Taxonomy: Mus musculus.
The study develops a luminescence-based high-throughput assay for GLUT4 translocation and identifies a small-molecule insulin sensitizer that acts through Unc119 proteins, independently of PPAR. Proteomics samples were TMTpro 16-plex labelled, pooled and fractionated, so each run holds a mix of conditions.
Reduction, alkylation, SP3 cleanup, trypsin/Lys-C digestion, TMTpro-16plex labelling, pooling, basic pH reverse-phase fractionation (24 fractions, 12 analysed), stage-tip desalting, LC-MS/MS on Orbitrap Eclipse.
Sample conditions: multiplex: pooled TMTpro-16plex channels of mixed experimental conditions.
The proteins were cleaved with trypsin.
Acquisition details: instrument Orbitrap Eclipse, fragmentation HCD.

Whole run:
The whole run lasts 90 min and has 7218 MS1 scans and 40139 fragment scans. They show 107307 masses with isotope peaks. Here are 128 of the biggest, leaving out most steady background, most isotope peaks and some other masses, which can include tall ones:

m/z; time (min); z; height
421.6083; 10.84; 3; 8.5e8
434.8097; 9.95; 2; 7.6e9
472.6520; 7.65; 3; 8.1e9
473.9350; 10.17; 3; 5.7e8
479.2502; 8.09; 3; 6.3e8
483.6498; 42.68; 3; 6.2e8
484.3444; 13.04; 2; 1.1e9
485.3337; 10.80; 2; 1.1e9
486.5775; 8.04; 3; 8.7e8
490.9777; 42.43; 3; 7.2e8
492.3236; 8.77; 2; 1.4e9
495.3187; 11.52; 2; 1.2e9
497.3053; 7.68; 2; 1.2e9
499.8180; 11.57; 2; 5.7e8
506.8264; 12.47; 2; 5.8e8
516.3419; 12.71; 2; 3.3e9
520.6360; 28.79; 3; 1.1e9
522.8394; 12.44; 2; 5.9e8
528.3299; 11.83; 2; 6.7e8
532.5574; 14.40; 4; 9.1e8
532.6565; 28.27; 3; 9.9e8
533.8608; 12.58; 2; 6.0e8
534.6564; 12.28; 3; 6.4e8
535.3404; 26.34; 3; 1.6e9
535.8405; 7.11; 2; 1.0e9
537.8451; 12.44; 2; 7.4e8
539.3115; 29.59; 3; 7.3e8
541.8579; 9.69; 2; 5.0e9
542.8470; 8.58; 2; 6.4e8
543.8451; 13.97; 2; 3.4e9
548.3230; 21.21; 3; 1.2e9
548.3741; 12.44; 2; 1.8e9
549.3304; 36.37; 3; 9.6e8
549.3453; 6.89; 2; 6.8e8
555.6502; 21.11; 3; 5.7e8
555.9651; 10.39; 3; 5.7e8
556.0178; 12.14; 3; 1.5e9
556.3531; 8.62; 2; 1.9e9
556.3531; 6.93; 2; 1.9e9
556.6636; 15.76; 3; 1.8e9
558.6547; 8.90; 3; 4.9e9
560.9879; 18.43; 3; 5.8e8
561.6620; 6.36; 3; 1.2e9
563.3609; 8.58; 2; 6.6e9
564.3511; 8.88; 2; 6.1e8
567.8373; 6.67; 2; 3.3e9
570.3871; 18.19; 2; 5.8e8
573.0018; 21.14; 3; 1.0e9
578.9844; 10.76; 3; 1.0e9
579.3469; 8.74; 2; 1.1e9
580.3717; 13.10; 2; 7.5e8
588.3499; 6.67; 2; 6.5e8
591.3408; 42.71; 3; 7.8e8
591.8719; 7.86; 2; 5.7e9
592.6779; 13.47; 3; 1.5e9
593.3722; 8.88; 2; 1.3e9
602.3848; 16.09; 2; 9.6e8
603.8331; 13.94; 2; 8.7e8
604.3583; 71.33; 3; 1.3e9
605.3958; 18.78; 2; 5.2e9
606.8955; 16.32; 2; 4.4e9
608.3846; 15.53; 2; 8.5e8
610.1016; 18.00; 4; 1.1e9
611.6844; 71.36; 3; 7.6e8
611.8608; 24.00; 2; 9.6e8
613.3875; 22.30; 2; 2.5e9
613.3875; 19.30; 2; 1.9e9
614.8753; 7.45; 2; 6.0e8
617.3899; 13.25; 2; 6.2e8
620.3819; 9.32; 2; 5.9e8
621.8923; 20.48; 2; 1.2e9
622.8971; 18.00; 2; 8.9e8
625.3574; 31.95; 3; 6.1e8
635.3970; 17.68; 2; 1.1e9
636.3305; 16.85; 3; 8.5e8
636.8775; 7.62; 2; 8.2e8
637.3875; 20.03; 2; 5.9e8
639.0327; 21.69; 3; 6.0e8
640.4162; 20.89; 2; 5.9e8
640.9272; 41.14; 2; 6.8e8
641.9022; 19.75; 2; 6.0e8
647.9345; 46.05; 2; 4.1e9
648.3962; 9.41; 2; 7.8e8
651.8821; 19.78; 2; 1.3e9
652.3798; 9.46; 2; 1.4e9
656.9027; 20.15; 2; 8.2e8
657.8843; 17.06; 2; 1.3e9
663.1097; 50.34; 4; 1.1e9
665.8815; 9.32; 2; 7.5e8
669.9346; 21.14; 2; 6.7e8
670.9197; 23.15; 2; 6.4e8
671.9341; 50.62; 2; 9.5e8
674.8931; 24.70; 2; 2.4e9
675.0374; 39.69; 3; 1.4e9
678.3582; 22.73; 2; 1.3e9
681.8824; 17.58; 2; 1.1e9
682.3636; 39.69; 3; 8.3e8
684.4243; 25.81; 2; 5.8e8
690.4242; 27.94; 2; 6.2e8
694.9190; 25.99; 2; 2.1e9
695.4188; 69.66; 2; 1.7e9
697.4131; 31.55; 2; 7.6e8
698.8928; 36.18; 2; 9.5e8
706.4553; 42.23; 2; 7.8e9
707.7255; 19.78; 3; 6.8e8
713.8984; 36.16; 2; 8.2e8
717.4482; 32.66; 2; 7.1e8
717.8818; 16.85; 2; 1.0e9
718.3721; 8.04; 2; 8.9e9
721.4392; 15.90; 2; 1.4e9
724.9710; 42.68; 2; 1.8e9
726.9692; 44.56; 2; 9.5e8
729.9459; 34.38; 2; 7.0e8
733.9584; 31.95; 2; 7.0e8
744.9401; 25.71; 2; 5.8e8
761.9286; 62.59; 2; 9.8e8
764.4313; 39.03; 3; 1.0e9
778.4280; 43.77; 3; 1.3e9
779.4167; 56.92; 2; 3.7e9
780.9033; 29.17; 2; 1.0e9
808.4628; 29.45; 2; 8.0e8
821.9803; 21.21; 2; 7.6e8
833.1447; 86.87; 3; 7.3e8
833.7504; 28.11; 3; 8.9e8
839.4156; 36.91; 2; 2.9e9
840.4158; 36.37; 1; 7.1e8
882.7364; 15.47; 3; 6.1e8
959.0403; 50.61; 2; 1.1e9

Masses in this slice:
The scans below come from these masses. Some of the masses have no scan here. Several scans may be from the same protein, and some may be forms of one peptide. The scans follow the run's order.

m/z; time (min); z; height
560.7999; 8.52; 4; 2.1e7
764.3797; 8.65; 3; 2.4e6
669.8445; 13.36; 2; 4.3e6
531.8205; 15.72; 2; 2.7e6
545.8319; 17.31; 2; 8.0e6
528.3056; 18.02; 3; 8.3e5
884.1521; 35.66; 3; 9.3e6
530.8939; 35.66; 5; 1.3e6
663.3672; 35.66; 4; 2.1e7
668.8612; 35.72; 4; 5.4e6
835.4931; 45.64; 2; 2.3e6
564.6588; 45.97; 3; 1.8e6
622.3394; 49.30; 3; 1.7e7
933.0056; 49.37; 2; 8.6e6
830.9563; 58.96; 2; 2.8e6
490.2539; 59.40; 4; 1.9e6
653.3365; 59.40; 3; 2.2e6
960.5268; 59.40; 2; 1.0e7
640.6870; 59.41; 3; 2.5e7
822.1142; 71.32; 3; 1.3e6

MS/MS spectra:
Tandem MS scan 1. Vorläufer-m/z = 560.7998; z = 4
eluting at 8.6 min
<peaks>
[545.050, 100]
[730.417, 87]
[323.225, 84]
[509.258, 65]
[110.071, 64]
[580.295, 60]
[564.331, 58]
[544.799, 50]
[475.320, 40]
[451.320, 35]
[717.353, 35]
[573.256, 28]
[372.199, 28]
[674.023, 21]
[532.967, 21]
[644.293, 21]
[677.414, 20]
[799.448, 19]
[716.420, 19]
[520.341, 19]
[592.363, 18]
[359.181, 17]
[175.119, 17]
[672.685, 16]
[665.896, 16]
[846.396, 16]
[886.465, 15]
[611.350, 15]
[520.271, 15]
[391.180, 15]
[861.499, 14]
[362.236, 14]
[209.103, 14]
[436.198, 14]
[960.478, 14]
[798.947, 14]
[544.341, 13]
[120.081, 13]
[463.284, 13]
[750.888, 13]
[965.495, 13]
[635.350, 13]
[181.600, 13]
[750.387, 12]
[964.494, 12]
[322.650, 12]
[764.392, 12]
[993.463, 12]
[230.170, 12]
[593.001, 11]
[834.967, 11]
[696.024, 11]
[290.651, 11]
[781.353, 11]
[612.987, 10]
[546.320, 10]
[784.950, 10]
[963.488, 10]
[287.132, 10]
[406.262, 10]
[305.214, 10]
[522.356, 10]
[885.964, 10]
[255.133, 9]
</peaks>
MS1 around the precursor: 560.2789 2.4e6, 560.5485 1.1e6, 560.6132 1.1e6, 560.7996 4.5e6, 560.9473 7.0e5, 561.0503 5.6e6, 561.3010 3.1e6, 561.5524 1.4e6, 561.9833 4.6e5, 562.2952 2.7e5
Annotation: -
Peptide: no peptide assigned

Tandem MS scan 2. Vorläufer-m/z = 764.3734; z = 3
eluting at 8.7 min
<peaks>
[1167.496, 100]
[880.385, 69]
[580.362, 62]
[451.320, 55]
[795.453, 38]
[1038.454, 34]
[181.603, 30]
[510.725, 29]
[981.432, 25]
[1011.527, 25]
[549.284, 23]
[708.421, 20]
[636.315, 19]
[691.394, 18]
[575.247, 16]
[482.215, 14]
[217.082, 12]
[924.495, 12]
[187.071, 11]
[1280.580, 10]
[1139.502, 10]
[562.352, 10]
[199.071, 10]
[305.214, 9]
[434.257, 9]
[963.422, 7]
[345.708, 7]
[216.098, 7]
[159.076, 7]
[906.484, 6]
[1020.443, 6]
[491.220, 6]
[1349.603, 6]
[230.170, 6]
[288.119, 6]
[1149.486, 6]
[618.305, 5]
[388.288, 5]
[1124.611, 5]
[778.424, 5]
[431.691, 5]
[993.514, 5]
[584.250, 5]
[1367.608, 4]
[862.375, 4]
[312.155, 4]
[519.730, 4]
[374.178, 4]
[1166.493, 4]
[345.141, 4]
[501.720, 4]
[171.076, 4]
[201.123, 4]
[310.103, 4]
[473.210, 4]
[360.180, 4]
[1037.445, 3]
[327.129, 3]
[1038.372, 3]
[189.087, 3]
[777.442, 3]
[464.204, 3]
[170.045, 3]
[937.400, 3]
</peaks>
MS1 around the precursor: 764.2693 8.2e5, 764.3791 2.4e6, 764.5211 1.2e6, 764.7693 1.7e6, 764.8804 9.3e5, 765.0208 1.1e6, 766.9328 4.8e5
Annotation: 451.320 y1; 580.362 y2; 708.421 y3; 795.453 y4; 924.495 y5; 1011.527 y6; 1124.611 y7; 434.257 b1; 549.284 b2; 636.315 b3; 880.385 b5; 981.432 b6; 1038.454 b7; 1167.496 b8; 1280.580 b9; 1367.608 b10; 562.352 y2-H2O; 691.394 y3-NH3; 345.708 y3-H2O++; 777.442 y4-H2O; 778.424 y4-NH3; 906.484 y5-H2O; 993.514 y6-H2O; 618.305 b3-H2O; 862.375 b5-H2O; 963.422 b6-H2O; 1020.443 b7-H2O; 1149.486 b8-H2O; 1349.603 b10-H2O; 1139.502 a8; 159.076 int. TG; 187.071 int. GE; 189.087 int. SE-CO; 199.071 int. SE-H2O; 201.123 int. LS; 216.098 int. SQ; 217.082 int. SE; 288.119 int. TGE; 327.129 int. ESQ-H2O; 345.141 int. ESQ; 305.214 cleaved tag
Peptide: [TMTpro]-EDSEDTGELSESQEK[TMTpro]
Certainty: 0.99

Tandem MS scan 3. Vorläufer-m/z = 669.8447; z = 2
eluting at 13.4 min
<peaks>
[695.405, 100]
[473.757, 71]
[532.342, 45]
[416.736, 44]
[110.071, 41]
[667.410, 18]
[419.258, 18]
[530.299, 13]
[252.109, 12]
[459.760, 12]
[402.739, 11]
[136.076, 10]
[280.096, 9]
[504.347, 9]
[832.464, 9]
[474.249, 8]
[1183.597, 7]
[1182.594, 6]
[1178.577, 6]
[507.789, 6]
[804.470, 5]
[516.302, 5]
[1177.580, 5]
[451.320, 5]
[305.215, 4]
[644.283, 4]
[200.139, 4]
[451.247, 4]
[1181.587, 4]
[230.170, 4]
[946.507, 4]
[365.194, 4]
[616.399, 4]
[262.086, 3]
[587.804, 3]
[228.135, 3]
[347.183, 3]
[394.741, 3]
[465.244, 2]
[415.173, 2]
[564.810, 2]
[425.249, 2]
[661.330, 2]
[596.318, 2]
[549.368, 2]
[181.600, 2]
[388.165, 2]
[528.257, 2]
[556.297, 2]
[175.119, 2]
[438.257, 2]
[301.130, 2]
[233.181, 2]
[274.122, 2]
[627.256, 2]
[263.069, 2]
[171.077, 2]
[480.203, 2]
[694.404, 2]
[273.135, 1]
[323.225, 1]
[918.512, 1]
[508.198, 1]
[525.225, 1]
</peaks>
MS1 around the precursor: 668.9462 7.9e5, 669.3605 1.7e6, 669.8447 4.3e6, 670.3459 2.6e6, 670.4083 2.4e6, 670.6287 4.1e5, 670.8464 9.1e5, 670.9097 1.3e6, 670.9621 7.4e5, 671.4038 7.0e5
Annotation: 280.096 y2; 644.283 y5; 419.258 b1; 532.342 b2; 695.405 b3; 832.464 b4; 416.736 b4++; 946.507 b5; 473.757 b5++; 530.299 b6++; 262.086 y2-H2O; 627.256 y5-NH3; 465.244 b5-NH3++; 504.347 a2; 667.410 a3; 804.470 a4; 918.512 a5; 661.330 precursor-NH3++; 200.139 int. NL-CO; 228.135 int. NL; 252.109 int. HN; 273.135 int. YH-CO; 274.122 int. LC[Carbamidomethyl]; 301.130 int. YH; 365.194 int. HNL; 388.165 int. NLC[Carbamidomethyl]; 415.173 int. YHN; 525.225 int. HNLC[Carbamidomethyl]; 528.257 int. LYHN; 110.071 Imm-H; 136.076 Imm-Y; 305.215 cleaved tag
Peptide: [TMTpro]-NLYHNLC[Carbamidomethyl]T
Certainty: 0.98

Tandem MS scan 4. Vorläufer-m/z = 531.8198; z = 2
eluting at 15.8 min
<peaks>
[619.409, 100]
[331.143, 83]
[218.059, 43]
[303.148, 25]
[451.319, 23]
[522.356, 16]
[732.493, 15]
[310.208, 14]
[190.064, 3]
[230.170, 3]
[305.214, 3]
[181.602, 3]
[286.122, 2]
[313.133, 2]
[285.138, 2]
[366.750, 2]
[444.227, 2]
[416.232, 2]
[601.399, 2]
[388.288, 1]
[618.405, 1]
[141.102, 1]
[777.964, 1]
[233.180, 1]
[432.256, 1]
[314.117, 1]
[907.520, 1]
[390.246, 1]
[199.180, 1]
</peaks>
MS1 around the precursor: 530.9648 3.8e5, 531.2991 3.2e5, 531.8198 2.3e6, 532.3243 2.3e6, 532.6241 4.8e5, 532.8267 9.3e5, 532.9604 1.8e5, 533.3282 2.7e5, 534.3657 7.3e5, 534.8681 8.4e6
Annotation: -
Peptide: no confident match

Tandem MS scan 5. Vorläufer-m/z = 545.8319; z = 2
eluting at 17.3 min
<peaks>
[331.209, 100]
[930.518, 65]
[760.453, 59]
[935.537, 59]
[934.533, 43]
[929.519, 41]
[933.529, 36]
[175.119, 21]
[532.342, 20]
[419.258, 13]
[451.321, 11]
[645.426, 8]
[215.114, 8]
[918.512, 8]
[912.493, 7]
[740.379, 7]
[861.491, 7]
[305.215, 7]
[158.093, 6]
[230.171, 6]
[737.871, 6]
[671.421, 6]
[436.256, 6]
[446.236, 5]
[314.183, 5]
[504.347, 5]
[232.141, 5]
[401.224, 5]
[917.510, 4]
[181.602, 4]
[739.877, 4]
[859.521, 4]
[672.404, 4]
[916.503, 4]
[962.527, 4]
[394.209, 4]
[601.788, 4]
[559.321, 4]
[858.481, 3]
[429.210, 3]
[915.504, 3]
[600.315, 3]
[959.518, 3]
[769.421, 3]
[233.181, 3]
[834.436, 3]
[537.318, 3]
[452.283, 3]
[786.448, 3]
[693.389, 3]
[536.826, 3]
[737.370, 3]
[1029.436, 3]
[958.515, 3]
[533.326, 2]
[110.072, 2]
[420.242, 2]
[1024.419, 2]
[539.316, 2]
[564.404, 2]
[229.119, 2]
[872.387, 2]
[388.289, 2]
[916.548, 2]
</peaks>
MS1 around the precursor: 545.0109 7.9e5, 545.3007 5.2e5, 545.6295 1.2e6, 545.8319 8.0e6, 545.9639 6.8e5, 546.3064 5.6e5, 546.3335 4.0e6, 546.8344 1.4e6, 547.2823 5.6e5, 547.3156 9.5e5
Annotation: 175.119 y1; 232.141 y2; 331.209 y3; 446.236 y4; 559.321 y5; 672.404 y6; 419.258 b1; 532.342 b2; 645.426 b3; 760.453 b4; 859.521 b5; 916.548 b6; 158.093 y1-NH3; 215.114 y2-NH3; 314.183 y3-NH3; 429.210 y4-NH3; 504.347 a2; 536.826 precursor-H2O++; 537.318 precursor-NH3++; 229.119 int. ID; 305.215 cleaved tag
Peptide: [TMTpro]-NIIDVGR
Certainty: 0.99

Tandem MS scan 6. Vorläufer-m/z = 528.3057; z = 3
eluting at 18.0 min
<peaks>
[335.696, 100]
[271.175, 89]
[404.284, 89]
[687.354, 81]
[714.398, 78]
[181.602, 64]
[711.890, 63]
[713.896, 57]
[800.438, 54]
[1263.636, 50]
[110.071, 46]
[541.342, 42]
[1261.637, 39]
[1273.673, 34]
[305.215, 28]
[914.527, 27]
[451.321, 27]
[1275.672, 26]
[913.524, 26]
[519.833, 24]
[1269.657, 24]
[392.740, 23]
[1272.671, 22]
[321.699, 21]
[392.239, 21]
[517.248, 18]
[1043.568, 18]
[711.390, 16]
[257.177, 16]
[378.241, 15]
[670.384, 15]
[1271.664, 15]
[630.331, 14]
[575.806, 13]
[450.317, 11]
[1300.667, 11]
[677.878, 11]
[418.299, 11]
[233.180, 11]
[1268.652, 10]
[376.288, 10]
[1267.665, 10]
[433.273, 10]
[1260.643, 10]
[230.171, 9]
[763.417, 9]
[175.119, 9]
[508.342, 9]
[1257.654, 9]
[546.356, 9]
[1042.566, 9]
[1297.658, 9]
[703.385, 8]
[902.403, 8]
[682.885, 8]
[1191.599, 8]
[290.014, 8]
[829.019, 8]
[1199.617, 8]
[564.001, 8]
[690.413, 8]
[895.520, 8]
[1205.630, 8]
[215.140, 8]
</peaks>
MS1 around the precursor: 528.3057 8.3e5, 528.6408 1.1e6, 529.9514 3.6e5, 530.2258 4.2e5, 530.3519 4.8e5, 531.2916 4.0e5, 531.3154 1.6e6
Annotation: 175.119 y1; 517.248 y4; 630.331 y5; 687.354 y6; 800.438 y7; 913.524 y8; 1042.566 y9; 404.284 b1; 541.342 b2; 271.175 b2++; 670.384 b3; 335.696 b3++; 392.239 b4++; 376.288 a1; 110.071 Imm-H; 305.215 cleaved tag; 914.527 y8 isotope
Peptide: [TMTpro]-VHELLGINNNR
Certainty: 0.99

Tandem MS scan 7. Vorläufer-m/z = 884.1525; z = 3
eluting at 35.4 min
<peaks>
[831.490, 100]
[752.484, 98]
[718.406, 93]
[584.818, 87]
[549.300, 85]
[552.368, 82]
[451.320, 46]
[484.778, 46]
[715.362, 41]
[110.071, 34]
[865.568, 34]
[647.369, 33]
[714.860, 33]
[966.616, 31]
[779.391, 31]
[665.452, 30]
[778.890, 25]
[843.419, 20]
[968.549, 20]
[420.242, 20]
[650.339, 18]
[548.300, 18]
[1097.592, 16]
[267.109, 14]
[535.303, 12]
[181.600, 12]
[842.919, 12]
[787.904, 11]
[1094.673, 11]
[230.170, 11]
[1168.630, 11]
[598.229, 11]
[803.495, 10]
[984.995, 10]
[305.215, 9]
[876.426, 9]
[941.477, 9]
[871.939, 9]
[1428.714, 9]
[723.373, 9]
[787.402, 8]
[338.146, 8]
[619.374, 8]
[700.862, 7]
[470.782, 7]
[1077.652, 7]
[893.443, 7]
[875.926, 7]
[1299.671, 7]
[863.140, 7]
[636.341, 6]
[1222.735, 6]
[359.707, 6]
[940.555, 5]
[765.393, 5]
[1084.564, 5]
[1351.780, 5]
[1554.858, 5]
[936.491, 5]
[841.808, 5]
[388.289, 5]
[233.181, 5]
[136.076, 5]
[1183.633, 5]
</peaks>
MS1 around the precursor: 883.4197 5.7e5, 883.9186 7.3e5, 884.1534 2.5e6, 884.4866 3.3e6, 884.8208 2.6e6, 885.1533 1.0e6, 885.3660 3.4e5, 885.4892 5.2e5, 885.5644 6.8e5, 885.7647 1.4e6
Annotation: 451.320 y1; 552.368 y2; 665.452 y3; 752.484 y4; 865.568 y5; 966.616 y6; 1094.673 y7; 1222.735 y8; 1351.780 y9; 420.242 b1; 548.300 b2; 647.369 b3; 718.406 b4; 831.490 b5; 968.549 b6; 484.778 b6++; 1097.592 b7; 549.300 b7++; 1168.630 b8; 584.818 b8++; 1299.671 b9; 650.339 b9++; 1428.714 b10; 714.860 b10++; 778.890 b11++; 842.919 b12++; 893.443 b13++; 1077.652 y7-NH3; 941.477 b14-NH3++; 984.995 b15-NH3++; 619.374 a3; 803.495 a5; 940.555 a6; 267.109 int. HE; 338.146 int. HEA; 110.071 Imm-H; 305.215 cleaved tag; 715.362 b10++ isotope; 779.391 b11++ isotope; 843.419 b12++ isotope
Peptide: [TMTpro]-DQVAIHEAMEQQTISITK[TMTpro]
Certainty: 0.99

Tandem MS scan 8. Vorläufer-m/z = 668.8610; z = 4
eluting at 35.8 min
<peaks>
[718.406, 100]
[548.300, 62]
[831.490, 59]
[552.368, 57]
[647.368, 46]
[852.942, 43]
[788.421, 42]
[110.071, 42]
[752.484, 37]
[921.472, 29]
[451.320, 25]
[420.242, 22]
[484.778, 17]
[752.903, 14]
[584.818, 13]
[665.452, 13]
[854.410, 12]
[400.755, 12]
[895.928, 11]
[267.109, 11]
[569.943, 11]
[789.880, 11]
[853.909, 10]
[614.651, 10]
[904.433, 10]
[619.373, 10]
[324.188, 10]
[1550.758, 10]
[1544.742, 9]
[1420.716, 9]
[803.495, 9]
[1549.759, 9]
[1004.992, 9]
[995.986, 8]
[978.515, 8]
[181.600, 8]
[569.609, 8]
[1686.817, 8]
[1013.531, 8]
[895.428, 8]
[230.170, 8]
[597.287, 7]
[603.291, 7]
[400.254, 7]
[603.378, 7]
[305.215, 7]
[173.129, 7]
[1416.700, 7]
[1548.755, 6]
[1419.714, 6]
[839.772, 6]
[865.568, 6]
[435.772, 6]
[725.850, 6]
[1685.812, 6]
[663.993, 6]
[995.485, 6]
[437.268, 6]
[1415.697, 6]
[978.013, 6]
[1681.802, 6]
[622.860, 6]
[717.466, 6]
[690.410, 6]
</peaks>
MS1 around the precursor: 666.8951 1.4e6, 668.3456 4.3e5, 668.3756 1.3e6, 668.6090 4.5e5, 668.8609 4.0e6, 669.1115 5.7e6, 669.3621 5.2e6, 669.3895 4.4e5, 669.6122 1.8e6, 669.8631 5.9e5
Compared with scan 7, this peptide measures about 21.98 Da heavier. The peaks in common include scan 7's b5, b6++, b8++, y1, y2, y3, y4 and y5. Moved by the same mass, divided by the ion's charge: that scan's b10++ to 725.850, b11++ to 789.880, b12++ to 853.909, b13++ to 904.433.
Annotation: 451.320 y1; 552.368 y2; 665.452 y3; 752.484 y4; 865.568 y5; 752.903 y10++; 788.421 y11++; 852.942 y12++; 921.472 y13++; 614.651 y13+++; 978.013 y14++; 1013.531 y15++; 420.242 b1; 548.300 b2; 647.368 b3; 718.406 b4; 831.490 b5; 484.778 b6++; 584.818 b8++; 725.850 b10++; 789.880 b11++; 853.909 b12++; 904.433 b13++; 895.428 b13-H2O++; 895.928 b13-NH3++; 995.485 b15-H2O++; 995.986 b15-NH3++; 619.373 a3; 690.410 a4; 803.495 a5; 267.109 int. HE; 110.071 Imm-H; 305.215 cleaved tag; 854.410 b12++ isotope; 978.515 y14++ isotope
Peptide: [TMTpro]-DQVAIHEAMEQQTISITK[TMTpro] and a sodium ion in place of a proton (+21.982 Da), position not fixed by the fragments
Certainty: 0.90

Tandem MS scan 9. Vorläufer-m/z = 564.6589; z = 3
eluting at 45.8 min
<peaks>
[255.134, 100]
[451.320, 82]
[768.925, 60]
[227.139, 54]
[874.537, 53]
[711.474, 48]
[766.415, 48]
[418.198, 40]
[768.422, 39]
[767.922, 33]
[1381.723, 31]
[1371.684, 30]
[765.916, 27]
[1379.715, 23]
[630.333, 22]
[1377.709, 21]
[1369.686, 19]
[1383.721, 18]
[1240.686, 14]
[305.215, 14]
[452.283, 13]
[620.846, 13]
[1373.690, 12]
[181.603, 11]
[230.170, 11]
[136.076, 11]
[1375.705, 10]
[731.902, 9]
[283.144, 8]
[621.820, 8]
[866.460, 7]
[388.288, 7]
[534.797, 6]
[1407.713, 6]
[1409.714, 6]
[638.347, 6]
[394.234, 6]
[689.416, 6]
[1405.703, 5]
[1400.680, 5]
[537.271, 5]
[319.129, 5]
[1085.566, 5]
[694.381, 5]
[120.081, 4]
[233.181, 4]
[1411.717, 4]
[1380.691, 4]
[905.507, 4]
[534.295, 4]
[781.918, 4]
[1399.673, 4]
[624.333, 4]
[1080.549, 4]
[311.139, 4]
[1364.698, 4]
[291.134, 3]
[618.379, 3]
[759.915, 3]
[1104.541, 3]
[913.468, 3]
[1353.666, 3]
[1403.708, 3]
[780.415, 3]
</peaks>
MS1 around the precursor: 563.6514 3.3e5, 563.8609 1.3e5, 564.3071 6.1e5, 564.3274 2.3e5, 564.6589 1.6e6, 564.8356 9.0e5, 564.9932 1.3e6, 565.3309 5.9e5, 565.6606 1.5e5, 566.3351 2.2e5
Annotation: -
Peptide: not identified

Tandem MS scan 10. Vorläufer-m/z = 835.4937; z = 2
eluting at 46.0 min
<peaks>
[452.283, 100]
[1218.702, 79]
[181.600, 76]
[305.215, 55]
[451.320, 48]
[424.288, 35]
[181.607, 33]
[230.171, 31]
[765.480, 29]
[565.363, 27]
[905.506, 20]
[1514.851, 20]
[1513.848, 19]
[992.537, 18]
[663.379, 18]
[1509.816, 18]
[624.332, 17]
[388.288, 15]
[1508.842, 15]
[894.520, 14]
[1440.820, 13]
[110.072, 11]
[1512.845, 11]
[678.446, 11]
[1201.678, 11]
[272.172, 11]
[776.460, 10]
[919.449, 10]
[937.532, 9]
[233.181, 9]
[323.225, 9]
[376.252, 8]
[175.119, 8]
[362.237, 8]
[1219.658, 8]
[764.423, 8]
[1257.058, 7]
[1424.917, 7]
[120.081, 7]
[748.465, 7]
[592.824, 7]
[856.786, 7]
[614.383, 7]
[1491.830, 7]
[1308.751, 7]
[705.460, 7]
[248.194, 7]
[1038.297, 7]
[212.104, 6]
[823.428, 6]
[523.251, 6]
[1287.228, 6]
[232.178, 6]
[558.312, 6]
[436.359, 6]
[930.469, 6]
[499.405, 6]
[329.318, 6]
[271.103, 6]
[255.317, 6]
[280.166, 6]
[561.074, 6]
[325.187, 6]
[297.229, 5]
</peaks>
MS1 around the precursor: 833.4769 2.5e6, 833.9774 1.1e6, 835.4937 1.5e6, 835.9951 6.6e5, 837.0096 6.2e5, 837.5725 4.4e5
Annotation: 451.320 y1; 565.363 y2; 678.446 y3; 765.480 y4; 894.520 y5; 1218.702 y8; 452.283 b1; 663.379 b3; 776.460 b4; 905.506 b5; 992.537 b6; 1219.658 b8; 1201.678 y8-NH3; 424.288 a1; 748.465 a4; 212.104 int. PN; 325.187 int. PNL; 120.081 Imm-F; 305.215 cleaved tag
Peptide: [TMTpro]-FPNLESINK[TMTpro]
Certainty: 0.99

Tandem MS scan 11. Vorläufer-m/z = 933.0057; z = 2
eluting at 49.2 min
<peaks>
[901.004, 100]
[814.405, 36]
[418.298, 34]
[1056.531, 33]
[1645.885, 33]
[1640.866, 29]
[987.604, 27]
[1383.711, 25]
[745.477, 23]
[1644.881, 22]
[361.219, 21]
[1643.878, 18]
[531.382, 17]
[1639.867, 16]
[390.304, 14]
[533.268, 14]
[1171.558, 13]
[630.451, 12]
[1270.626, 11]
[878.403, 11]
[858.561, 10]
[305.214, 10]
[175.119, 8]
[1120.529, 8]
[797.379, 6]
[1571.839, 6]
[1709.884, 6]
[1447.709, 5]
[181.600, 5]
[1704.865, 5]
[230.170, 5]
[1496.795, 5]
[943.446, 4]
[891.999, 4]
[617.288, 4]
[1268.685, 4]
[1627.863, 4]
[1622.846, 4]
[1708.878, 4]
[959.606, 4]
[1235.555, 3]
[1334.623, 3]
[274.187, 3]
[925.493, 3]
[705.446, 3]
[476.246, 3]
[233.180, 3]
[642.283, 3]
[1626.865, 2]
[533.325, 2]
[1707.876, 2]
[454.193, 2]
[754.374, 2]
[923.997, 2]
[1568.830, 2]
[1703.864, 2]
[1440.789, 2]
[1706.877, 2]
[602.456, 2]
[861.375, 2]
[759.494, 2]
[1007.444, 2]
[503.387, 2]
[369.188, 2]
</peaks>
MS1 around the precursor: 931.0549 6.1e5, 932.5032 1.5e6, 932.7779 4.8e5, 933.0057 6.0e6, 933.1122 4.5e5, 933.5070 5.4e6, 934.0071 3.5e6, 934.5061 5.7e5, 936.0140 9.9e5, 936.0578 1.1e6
Annotation: 175.119 y1; 274.187 y2; 361.219 y3; 476.246 y4; 878.403 y8; 1007.444 y9; 1120.529 y10; 1235.555 y11; 1334.623 y12; 1447.709 y13; 418.298 b1; 531.382 b2; 630.451 b3; 745.477 b4; 858.561 b5; 987.604 b6; 814.405 y8-CH4SO; 861.375 y8-NH3; 943.446 y9-CH4SO; 1056.531 y10-CH4SO; 1171.558 y11-CH4SO; 1270.626 y12-CH4SO; 1383.711 y13-CH4SO; 1440.789 b11-CH4SO; 390.304 a1; 503.387 a2; 602.456 a3; 959.606 a6; 901.004 precursor-CH4SO++; 923.997 precursor-H2O++; 305.214 cleaved tag
Peptide: [TMTpro]-ILVDLEPGTM[Oxidation]DSVR
Certainty: 0.60
Lower-ranked matches: [TMTpro]-ILVDLEP[Oxidation]GTMDSVR 0.40
The site of the modification is ambiguous.

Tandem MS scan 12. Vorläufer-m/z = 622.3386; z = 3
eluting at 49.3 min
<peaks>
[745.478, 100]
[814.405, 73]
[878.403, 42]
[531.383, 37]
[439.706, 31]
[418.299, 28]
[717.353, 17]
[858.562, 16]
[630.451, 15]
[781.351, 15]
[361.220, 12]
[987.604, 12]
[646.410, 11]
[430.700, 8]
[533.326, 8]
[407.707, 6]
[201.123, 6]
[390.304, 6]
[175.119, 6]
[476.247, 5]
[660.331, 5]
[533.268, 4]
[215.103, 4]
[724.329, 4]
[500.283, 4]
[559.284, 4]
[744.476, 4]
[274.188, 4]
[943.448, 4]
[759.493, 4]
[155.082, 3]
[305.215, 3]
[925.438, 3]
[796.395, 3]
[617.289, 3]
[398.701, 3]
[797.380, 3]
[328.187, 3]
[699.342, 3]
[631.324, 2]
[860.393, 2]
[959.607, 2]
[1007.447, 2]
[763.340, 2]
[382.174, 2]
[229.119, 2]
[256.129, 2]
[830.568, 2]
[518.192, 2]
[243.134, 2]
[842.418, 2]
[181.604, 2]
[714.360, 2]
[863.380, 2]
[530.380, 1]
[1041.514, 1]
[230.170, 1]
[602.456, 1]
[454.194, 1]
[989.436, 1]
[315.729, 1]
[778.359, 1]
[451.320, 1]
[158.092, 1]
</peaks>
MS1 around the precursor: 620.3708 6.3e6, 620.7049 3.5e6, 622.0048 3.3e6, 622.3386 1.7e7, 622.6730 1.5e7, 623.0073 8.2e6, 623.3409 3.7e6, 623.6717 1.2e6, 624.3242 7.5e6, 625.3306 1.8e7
Annotation: 175.119 y1; 274.188 y2; 361.220 y3; 476.247 y4; 724.329 y6; 781.351 y7; 878.403 y8; 439.706 y8++; 1007.447 y9; 418.299 b1; 531.383 b2; 630.451 b3; 745.478 b4; 858.562 b5; 987.604 b6; 158.092 y1-NH3; 559.284 y5-CH4SO; 660.331 y6-CH4SO; 717.353 y7-CH4SO; 763.340 y7-H2O; 382.174 y7-H2O++; 814.405 y8-CH4SO; 860.393 y8-H2O; 407.707 y8-CH4SO++; 430.700 y8-H2O++; 943.448 y9-CH4SO; 989.436 y9-H2O; 390.304 a1; 602.456 a3; 830.568 a5; 959.607 a6; 155.082 int. PG; 201.123 int. DL-CO; 215.103 int. VD; 229.119 int. DL; 243.134 int. LE; 256.129 int. PGT; 328.187 int. LVD; 518.192 int. PGTM[Oxidation]D; 305.215 cleaved tag
Peptide: [TMTpro]-ILVDLEPGTM[Oxidation]DSVR
Certainty: 0.99

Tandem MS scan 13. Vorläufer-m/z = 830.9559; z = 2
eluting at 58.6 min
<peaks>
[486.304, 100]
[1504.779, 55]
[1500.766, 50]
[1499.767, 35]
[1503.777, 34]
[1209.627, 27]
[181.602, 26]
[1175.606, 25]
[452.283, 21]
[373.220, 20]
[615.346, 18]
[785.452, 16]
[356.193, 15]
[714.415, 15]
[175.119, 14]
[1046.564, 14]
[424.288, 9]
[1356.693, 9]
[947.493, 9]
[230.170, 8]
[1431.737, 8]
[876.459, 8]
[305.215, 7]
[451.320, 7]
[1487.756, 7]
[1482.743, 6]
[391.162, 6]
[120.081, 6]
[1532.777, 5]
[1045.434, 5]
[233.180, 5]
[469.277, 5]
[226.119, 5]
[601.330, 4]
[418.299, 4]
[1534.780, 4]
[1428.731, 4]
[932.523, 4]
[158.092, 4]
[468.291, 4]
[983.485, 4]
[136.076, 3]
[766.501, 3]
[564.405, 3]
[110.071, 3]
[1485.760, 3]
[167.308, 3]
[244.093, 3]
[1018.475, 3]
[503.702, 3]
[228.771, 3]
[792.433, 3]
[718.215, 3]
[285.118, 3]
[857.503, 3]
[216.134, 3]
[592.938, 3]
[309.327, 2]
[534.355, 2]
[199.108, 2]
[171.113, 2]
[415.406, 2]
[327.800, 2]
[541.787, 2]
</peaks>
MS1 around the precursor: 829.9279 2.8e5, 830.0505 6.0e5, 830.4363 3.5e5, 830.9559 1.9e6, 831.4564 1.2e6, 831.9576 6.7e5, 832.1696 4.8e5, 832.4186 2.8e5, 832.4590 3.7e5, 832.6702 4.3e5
Annotation: 175.119 y1; 373.220 y3; 486.304 y4; 601.330 y5; 876.459 y7; 947.493 y8; 1046.564 y9; 1209.627 y10; 452.283 b1; 615.346 b2; 714.415 b3; 785.452 b4; 932.523 b5; 1175.606 b7; 158.092 y1-NH3; 356.193 y3-NH3; 468.291 y4-H2O; 469.277 y4-NH3; 424.288 a1; 171.113 int. VA; 199.108 int. PT; 244.093 int. QD; 391.162 int. FQD; 120.081 Imm-F; 136.076 Imm-Y; 305.215 cleaved tag
Peptide: [TMTpro]-FYVAFQDLPTR
Certainty: 0.99

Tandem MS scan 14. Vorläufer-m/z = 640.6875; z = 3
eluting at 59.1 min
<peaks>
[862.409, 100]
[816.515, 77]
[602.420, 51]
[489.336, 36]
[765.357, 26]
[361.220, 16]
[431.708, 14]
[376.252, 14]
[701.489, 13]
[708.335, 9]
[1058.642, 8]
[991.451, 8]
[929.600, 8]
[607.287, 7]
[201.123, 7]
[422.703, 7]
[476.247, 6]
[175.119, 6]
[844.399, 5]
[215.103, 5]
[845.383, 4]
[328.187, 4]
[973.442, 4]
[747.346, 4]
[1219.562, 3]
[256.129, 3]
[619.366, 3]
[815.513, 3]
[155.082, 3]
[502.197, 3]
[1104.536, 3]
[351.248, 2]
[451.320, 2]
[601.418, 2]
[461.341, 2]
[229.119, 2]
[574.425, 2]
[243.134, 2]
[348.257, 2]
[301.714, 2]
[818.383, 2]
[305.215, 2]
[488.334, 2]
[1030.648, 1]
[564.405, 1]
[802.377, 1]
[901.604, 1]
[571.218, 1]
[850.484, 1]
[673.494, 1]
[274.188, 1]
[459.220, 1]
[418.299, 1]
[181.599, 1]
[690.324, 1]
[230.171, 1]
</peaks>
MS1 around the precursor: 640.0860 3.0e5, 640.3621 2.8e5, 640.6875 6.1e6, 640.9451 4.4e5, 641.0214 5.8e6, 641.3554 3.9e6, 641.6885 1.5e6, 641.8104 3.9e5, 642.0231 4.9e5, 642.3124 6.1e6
Relative to scan 12, this peptide measures about 55.05 Da heavier. Recurring here: scan 12's y1, y2, y3 and y4.
Annotation: 175.119 y1; 274.188 y2; 361.220 y3; 476.247 y4; 607.287 y5; 708.335 y6; 765.357 y7; 862.409 y8; 431.708 y8++; 991.451 y9; 1104.536 y10; 1219.562 y11; 376.252 b1; 489.336 b2; 602.420 b3; 701.489 b4; 816.515 b5; 929.600 b6; 1058.642 b7; 459.220 y4-NH3; 690.324 y6-H2O; 747.346 y7-H2O; 844.399 y8-H2O; 845.383 y8-NH3; 422.703 y8-H2O++; 973.442 y9-H2O; 348.257 a1; 461.341 a2; 574.425 a3; 673.494 a4; 901.604 a6; 1030.648 a7; 155.082 int. PG; 201.123 int. DL-CO; 215.103 int. VD; 229.119 int. DL; 243.134 int. LE; 256.129 int. PGT; 328.187 int. LVD; 502.197 int. PGTMD; 305.215 cleaved tag
Peptide: [TMTpro]-AILVDLEPGTMDSVR
Certainty: 0.99

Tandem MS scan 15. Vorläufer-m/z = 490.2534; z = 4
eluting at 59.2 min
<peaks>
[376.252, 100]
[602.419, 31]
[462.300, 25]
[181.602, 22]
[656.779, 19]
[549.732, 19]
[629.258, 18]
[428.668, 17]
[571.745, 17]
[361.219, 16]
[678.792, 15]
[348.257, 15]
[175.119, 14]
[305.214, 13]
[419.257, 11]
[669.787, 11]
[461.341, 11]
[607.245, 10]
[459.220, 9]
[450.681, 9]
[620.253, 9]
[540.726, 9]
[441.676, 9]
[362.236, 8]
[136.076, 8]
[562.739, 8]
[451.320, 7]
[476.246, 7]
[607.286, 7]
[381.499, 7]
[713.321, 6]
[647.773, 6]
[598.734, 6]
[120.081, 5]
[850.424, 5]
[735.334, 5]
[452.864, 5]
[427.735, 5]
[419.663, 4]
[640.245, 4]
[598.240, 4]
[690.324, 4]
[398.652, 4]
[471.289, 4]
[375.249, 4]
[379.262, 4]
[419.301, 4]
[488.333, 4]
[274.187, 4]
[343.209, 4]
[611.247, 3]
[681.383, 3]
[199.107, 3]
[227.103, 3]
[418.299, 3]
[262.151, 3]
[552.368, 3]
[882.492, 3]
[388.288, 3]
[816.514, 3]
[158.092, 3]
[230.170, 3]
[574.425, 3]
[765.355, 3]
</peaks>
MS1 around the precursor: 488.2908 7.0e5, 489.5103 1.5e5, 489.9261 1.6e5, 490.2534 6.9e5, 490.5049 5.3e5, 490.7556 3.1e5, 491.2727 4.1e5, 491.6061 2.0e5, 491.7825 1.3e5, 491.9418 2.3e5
Compared with scan 14, this peptide measures about 37.94 Da heavier. The peaks in common include that scan's b3, b5, y1, y2, y3, y4, y5 and y7.
Annotation: 175.119 y1; 274.187 y2; 361.219 y3; 476.246 y4; 607.286 y5; 765.355 y7; 571.745 y10++; 629.258 y11++; 678.792 y12++; 735.334 y13++; 376.252 b1; 602.419 b3; 816.514 b5; 158.092 y1-NH3; 343.209 y3-H2O; 459.220 y4-NH3; 690.324 y6-H2O; 562.739 y10-H2O++; 620.253 y11-H2O++; 669.787 y12-H2O++; 348.257 a1; 461.341 a2; 574.425 a3; 305.214 cleaved tag
Peptide: [TMTpro]-AILVDLEPGTMDSVR with a calcium ion in place of two protons (+37.947 Da); the site is not settled
Certainty: 0.90

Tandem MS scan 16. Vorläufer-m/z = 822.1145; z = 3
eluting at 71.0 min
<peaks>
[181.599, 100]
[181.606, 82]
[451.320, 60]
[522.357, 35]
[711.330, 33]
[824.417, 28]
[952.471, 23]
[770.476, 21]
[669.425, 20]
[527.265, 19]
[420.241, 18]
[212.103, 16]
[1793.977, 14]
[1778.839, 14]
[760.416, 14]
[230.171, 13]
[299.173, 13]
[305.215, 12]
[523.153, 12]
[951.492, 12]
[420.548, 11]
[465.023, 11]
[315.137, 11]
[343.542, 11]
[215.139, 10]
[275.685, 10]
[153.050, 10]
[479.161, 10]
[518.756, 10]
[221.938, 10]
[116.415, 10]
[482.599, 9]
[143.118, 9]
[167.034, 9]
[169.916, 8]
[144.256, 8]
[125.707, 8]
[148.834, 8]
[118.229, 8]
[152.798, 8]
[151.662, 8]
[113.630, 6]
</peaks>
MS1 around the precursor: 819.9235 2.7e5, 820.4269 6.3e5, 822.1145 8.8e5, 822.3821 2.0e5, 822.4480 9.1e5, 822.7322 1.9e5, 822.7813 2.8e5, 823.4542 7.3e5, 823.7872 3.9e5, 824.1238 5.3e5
Annotation: 451.320 y1; 522.357 y2; 669.425 y3; 770.476 y4; 420.241 b1; 711.330 b4; 824.417 b5; 952.471 b6; 760.416 b5-CH4SO; 299.173 int. QGL; 305.215 cleaved tag
Peptide: [TMTpro]-DGM[Oxidation]SLQTLTQGLETFAK[TMTpro]
Certainty: 0.99

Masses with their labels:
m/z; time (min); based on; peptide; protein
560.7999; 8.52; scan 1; not assigned; -
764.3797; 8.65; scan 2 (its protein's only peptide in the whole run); [TMTpro]-EDSEDTGELSESQEK[TMTpro]; Sh3bgr (rests on one peptide)
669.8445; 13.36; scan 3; [TMTpro]-NLYHNLC[Carbamidomethyl]T; Mcm6
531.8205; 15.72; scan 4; not assigned; -
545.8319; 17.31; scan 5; [TMTpro]-NIIDVGR; Mdp1
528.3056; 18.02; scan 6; [TMTpro]-VHELLGINNNR; Vps45
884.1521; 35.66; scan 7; [TMTpro]-DQVAIHEAMEQQTISITK[TMTpro]; Mcm6
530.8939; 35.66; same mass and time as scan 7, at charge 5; [TMTpro]-DQVAIHEAMEQQTISITK[TMTpro]; Mcm6
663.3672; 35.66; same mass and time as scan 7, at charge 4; [TMTpro]-DQVAIHEAMEQQTISITK[TMTpro]; Mcm6
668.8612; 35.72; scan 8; [TMTpro]-DQVAIHEAMEQQTISITK[TMTpro], carrying a sodium ion in place of a proton (+21.982 Da) at an undetermined site; Mcm6
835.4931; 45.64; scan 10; [TMTpro]-FPNLESINK[TMTpro]; Erbin
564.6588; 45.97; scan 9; not assigned; -
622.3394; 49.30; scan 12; [TMTpro]-ILVDLEPGTM[Oxidation]DSVR; Tubb5 (or a close relative)
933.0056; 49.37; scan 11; [TMTpro]-ILVDLEPGTM[Oxidation]DSVR (site uncertain); Tubb5 (or a close relative)
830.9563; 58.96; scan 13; [TMTpro]-FYVAFQDLPTR; Mcm6
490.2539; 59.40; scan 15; [TMTpro]-AILVDLEPGTMDSVR with a calcium ion in place of two protons (+37.947 Da); the site is not settled; Tubb5 (or a close relative)
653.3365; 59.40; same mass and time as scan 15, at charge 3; [TMTpro]-AILVDLEPGTMDSVR with a calcium ion in place of two protons (+37.947 Da) (unlocalised); Tubb5 (or a close relative)
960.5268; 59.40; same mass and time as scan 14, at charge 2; [TMTpro]-AILVDLEPGTMDSVR; Tubb5 (or a close relative)
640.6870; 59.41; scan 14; [TMTpro]-AILVDLEPGTMDSVR; Tubb5 (or a close relative)
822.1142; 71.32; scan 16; [TMTpro]-DGM[Oxidation]SLQTLTQGLETFAK[TMTpro]; Mdp1

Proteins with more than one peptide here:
- Scans 3, 7, 8 and 13: 3 peptides of DNA replication licensing factor MCM6 (Mcm6, P97311). These scans cover residues 110-120, 345-352 and 469-486 of its 821 residues.
- Scans 5 and 16: 2 peptides of Magnesium-dependent phosphatase 1 (Mdp1, Q9D967). These scans cover residues 127-133 and 143-159 of its 164 residues.
- Scans 11, 12, 14 and 15: 2 peptides of Tubulin beta-5 chain (Tubb5, P99024). These scans cover residues 63-77 of its 444 residues. Each could also come from a close relative.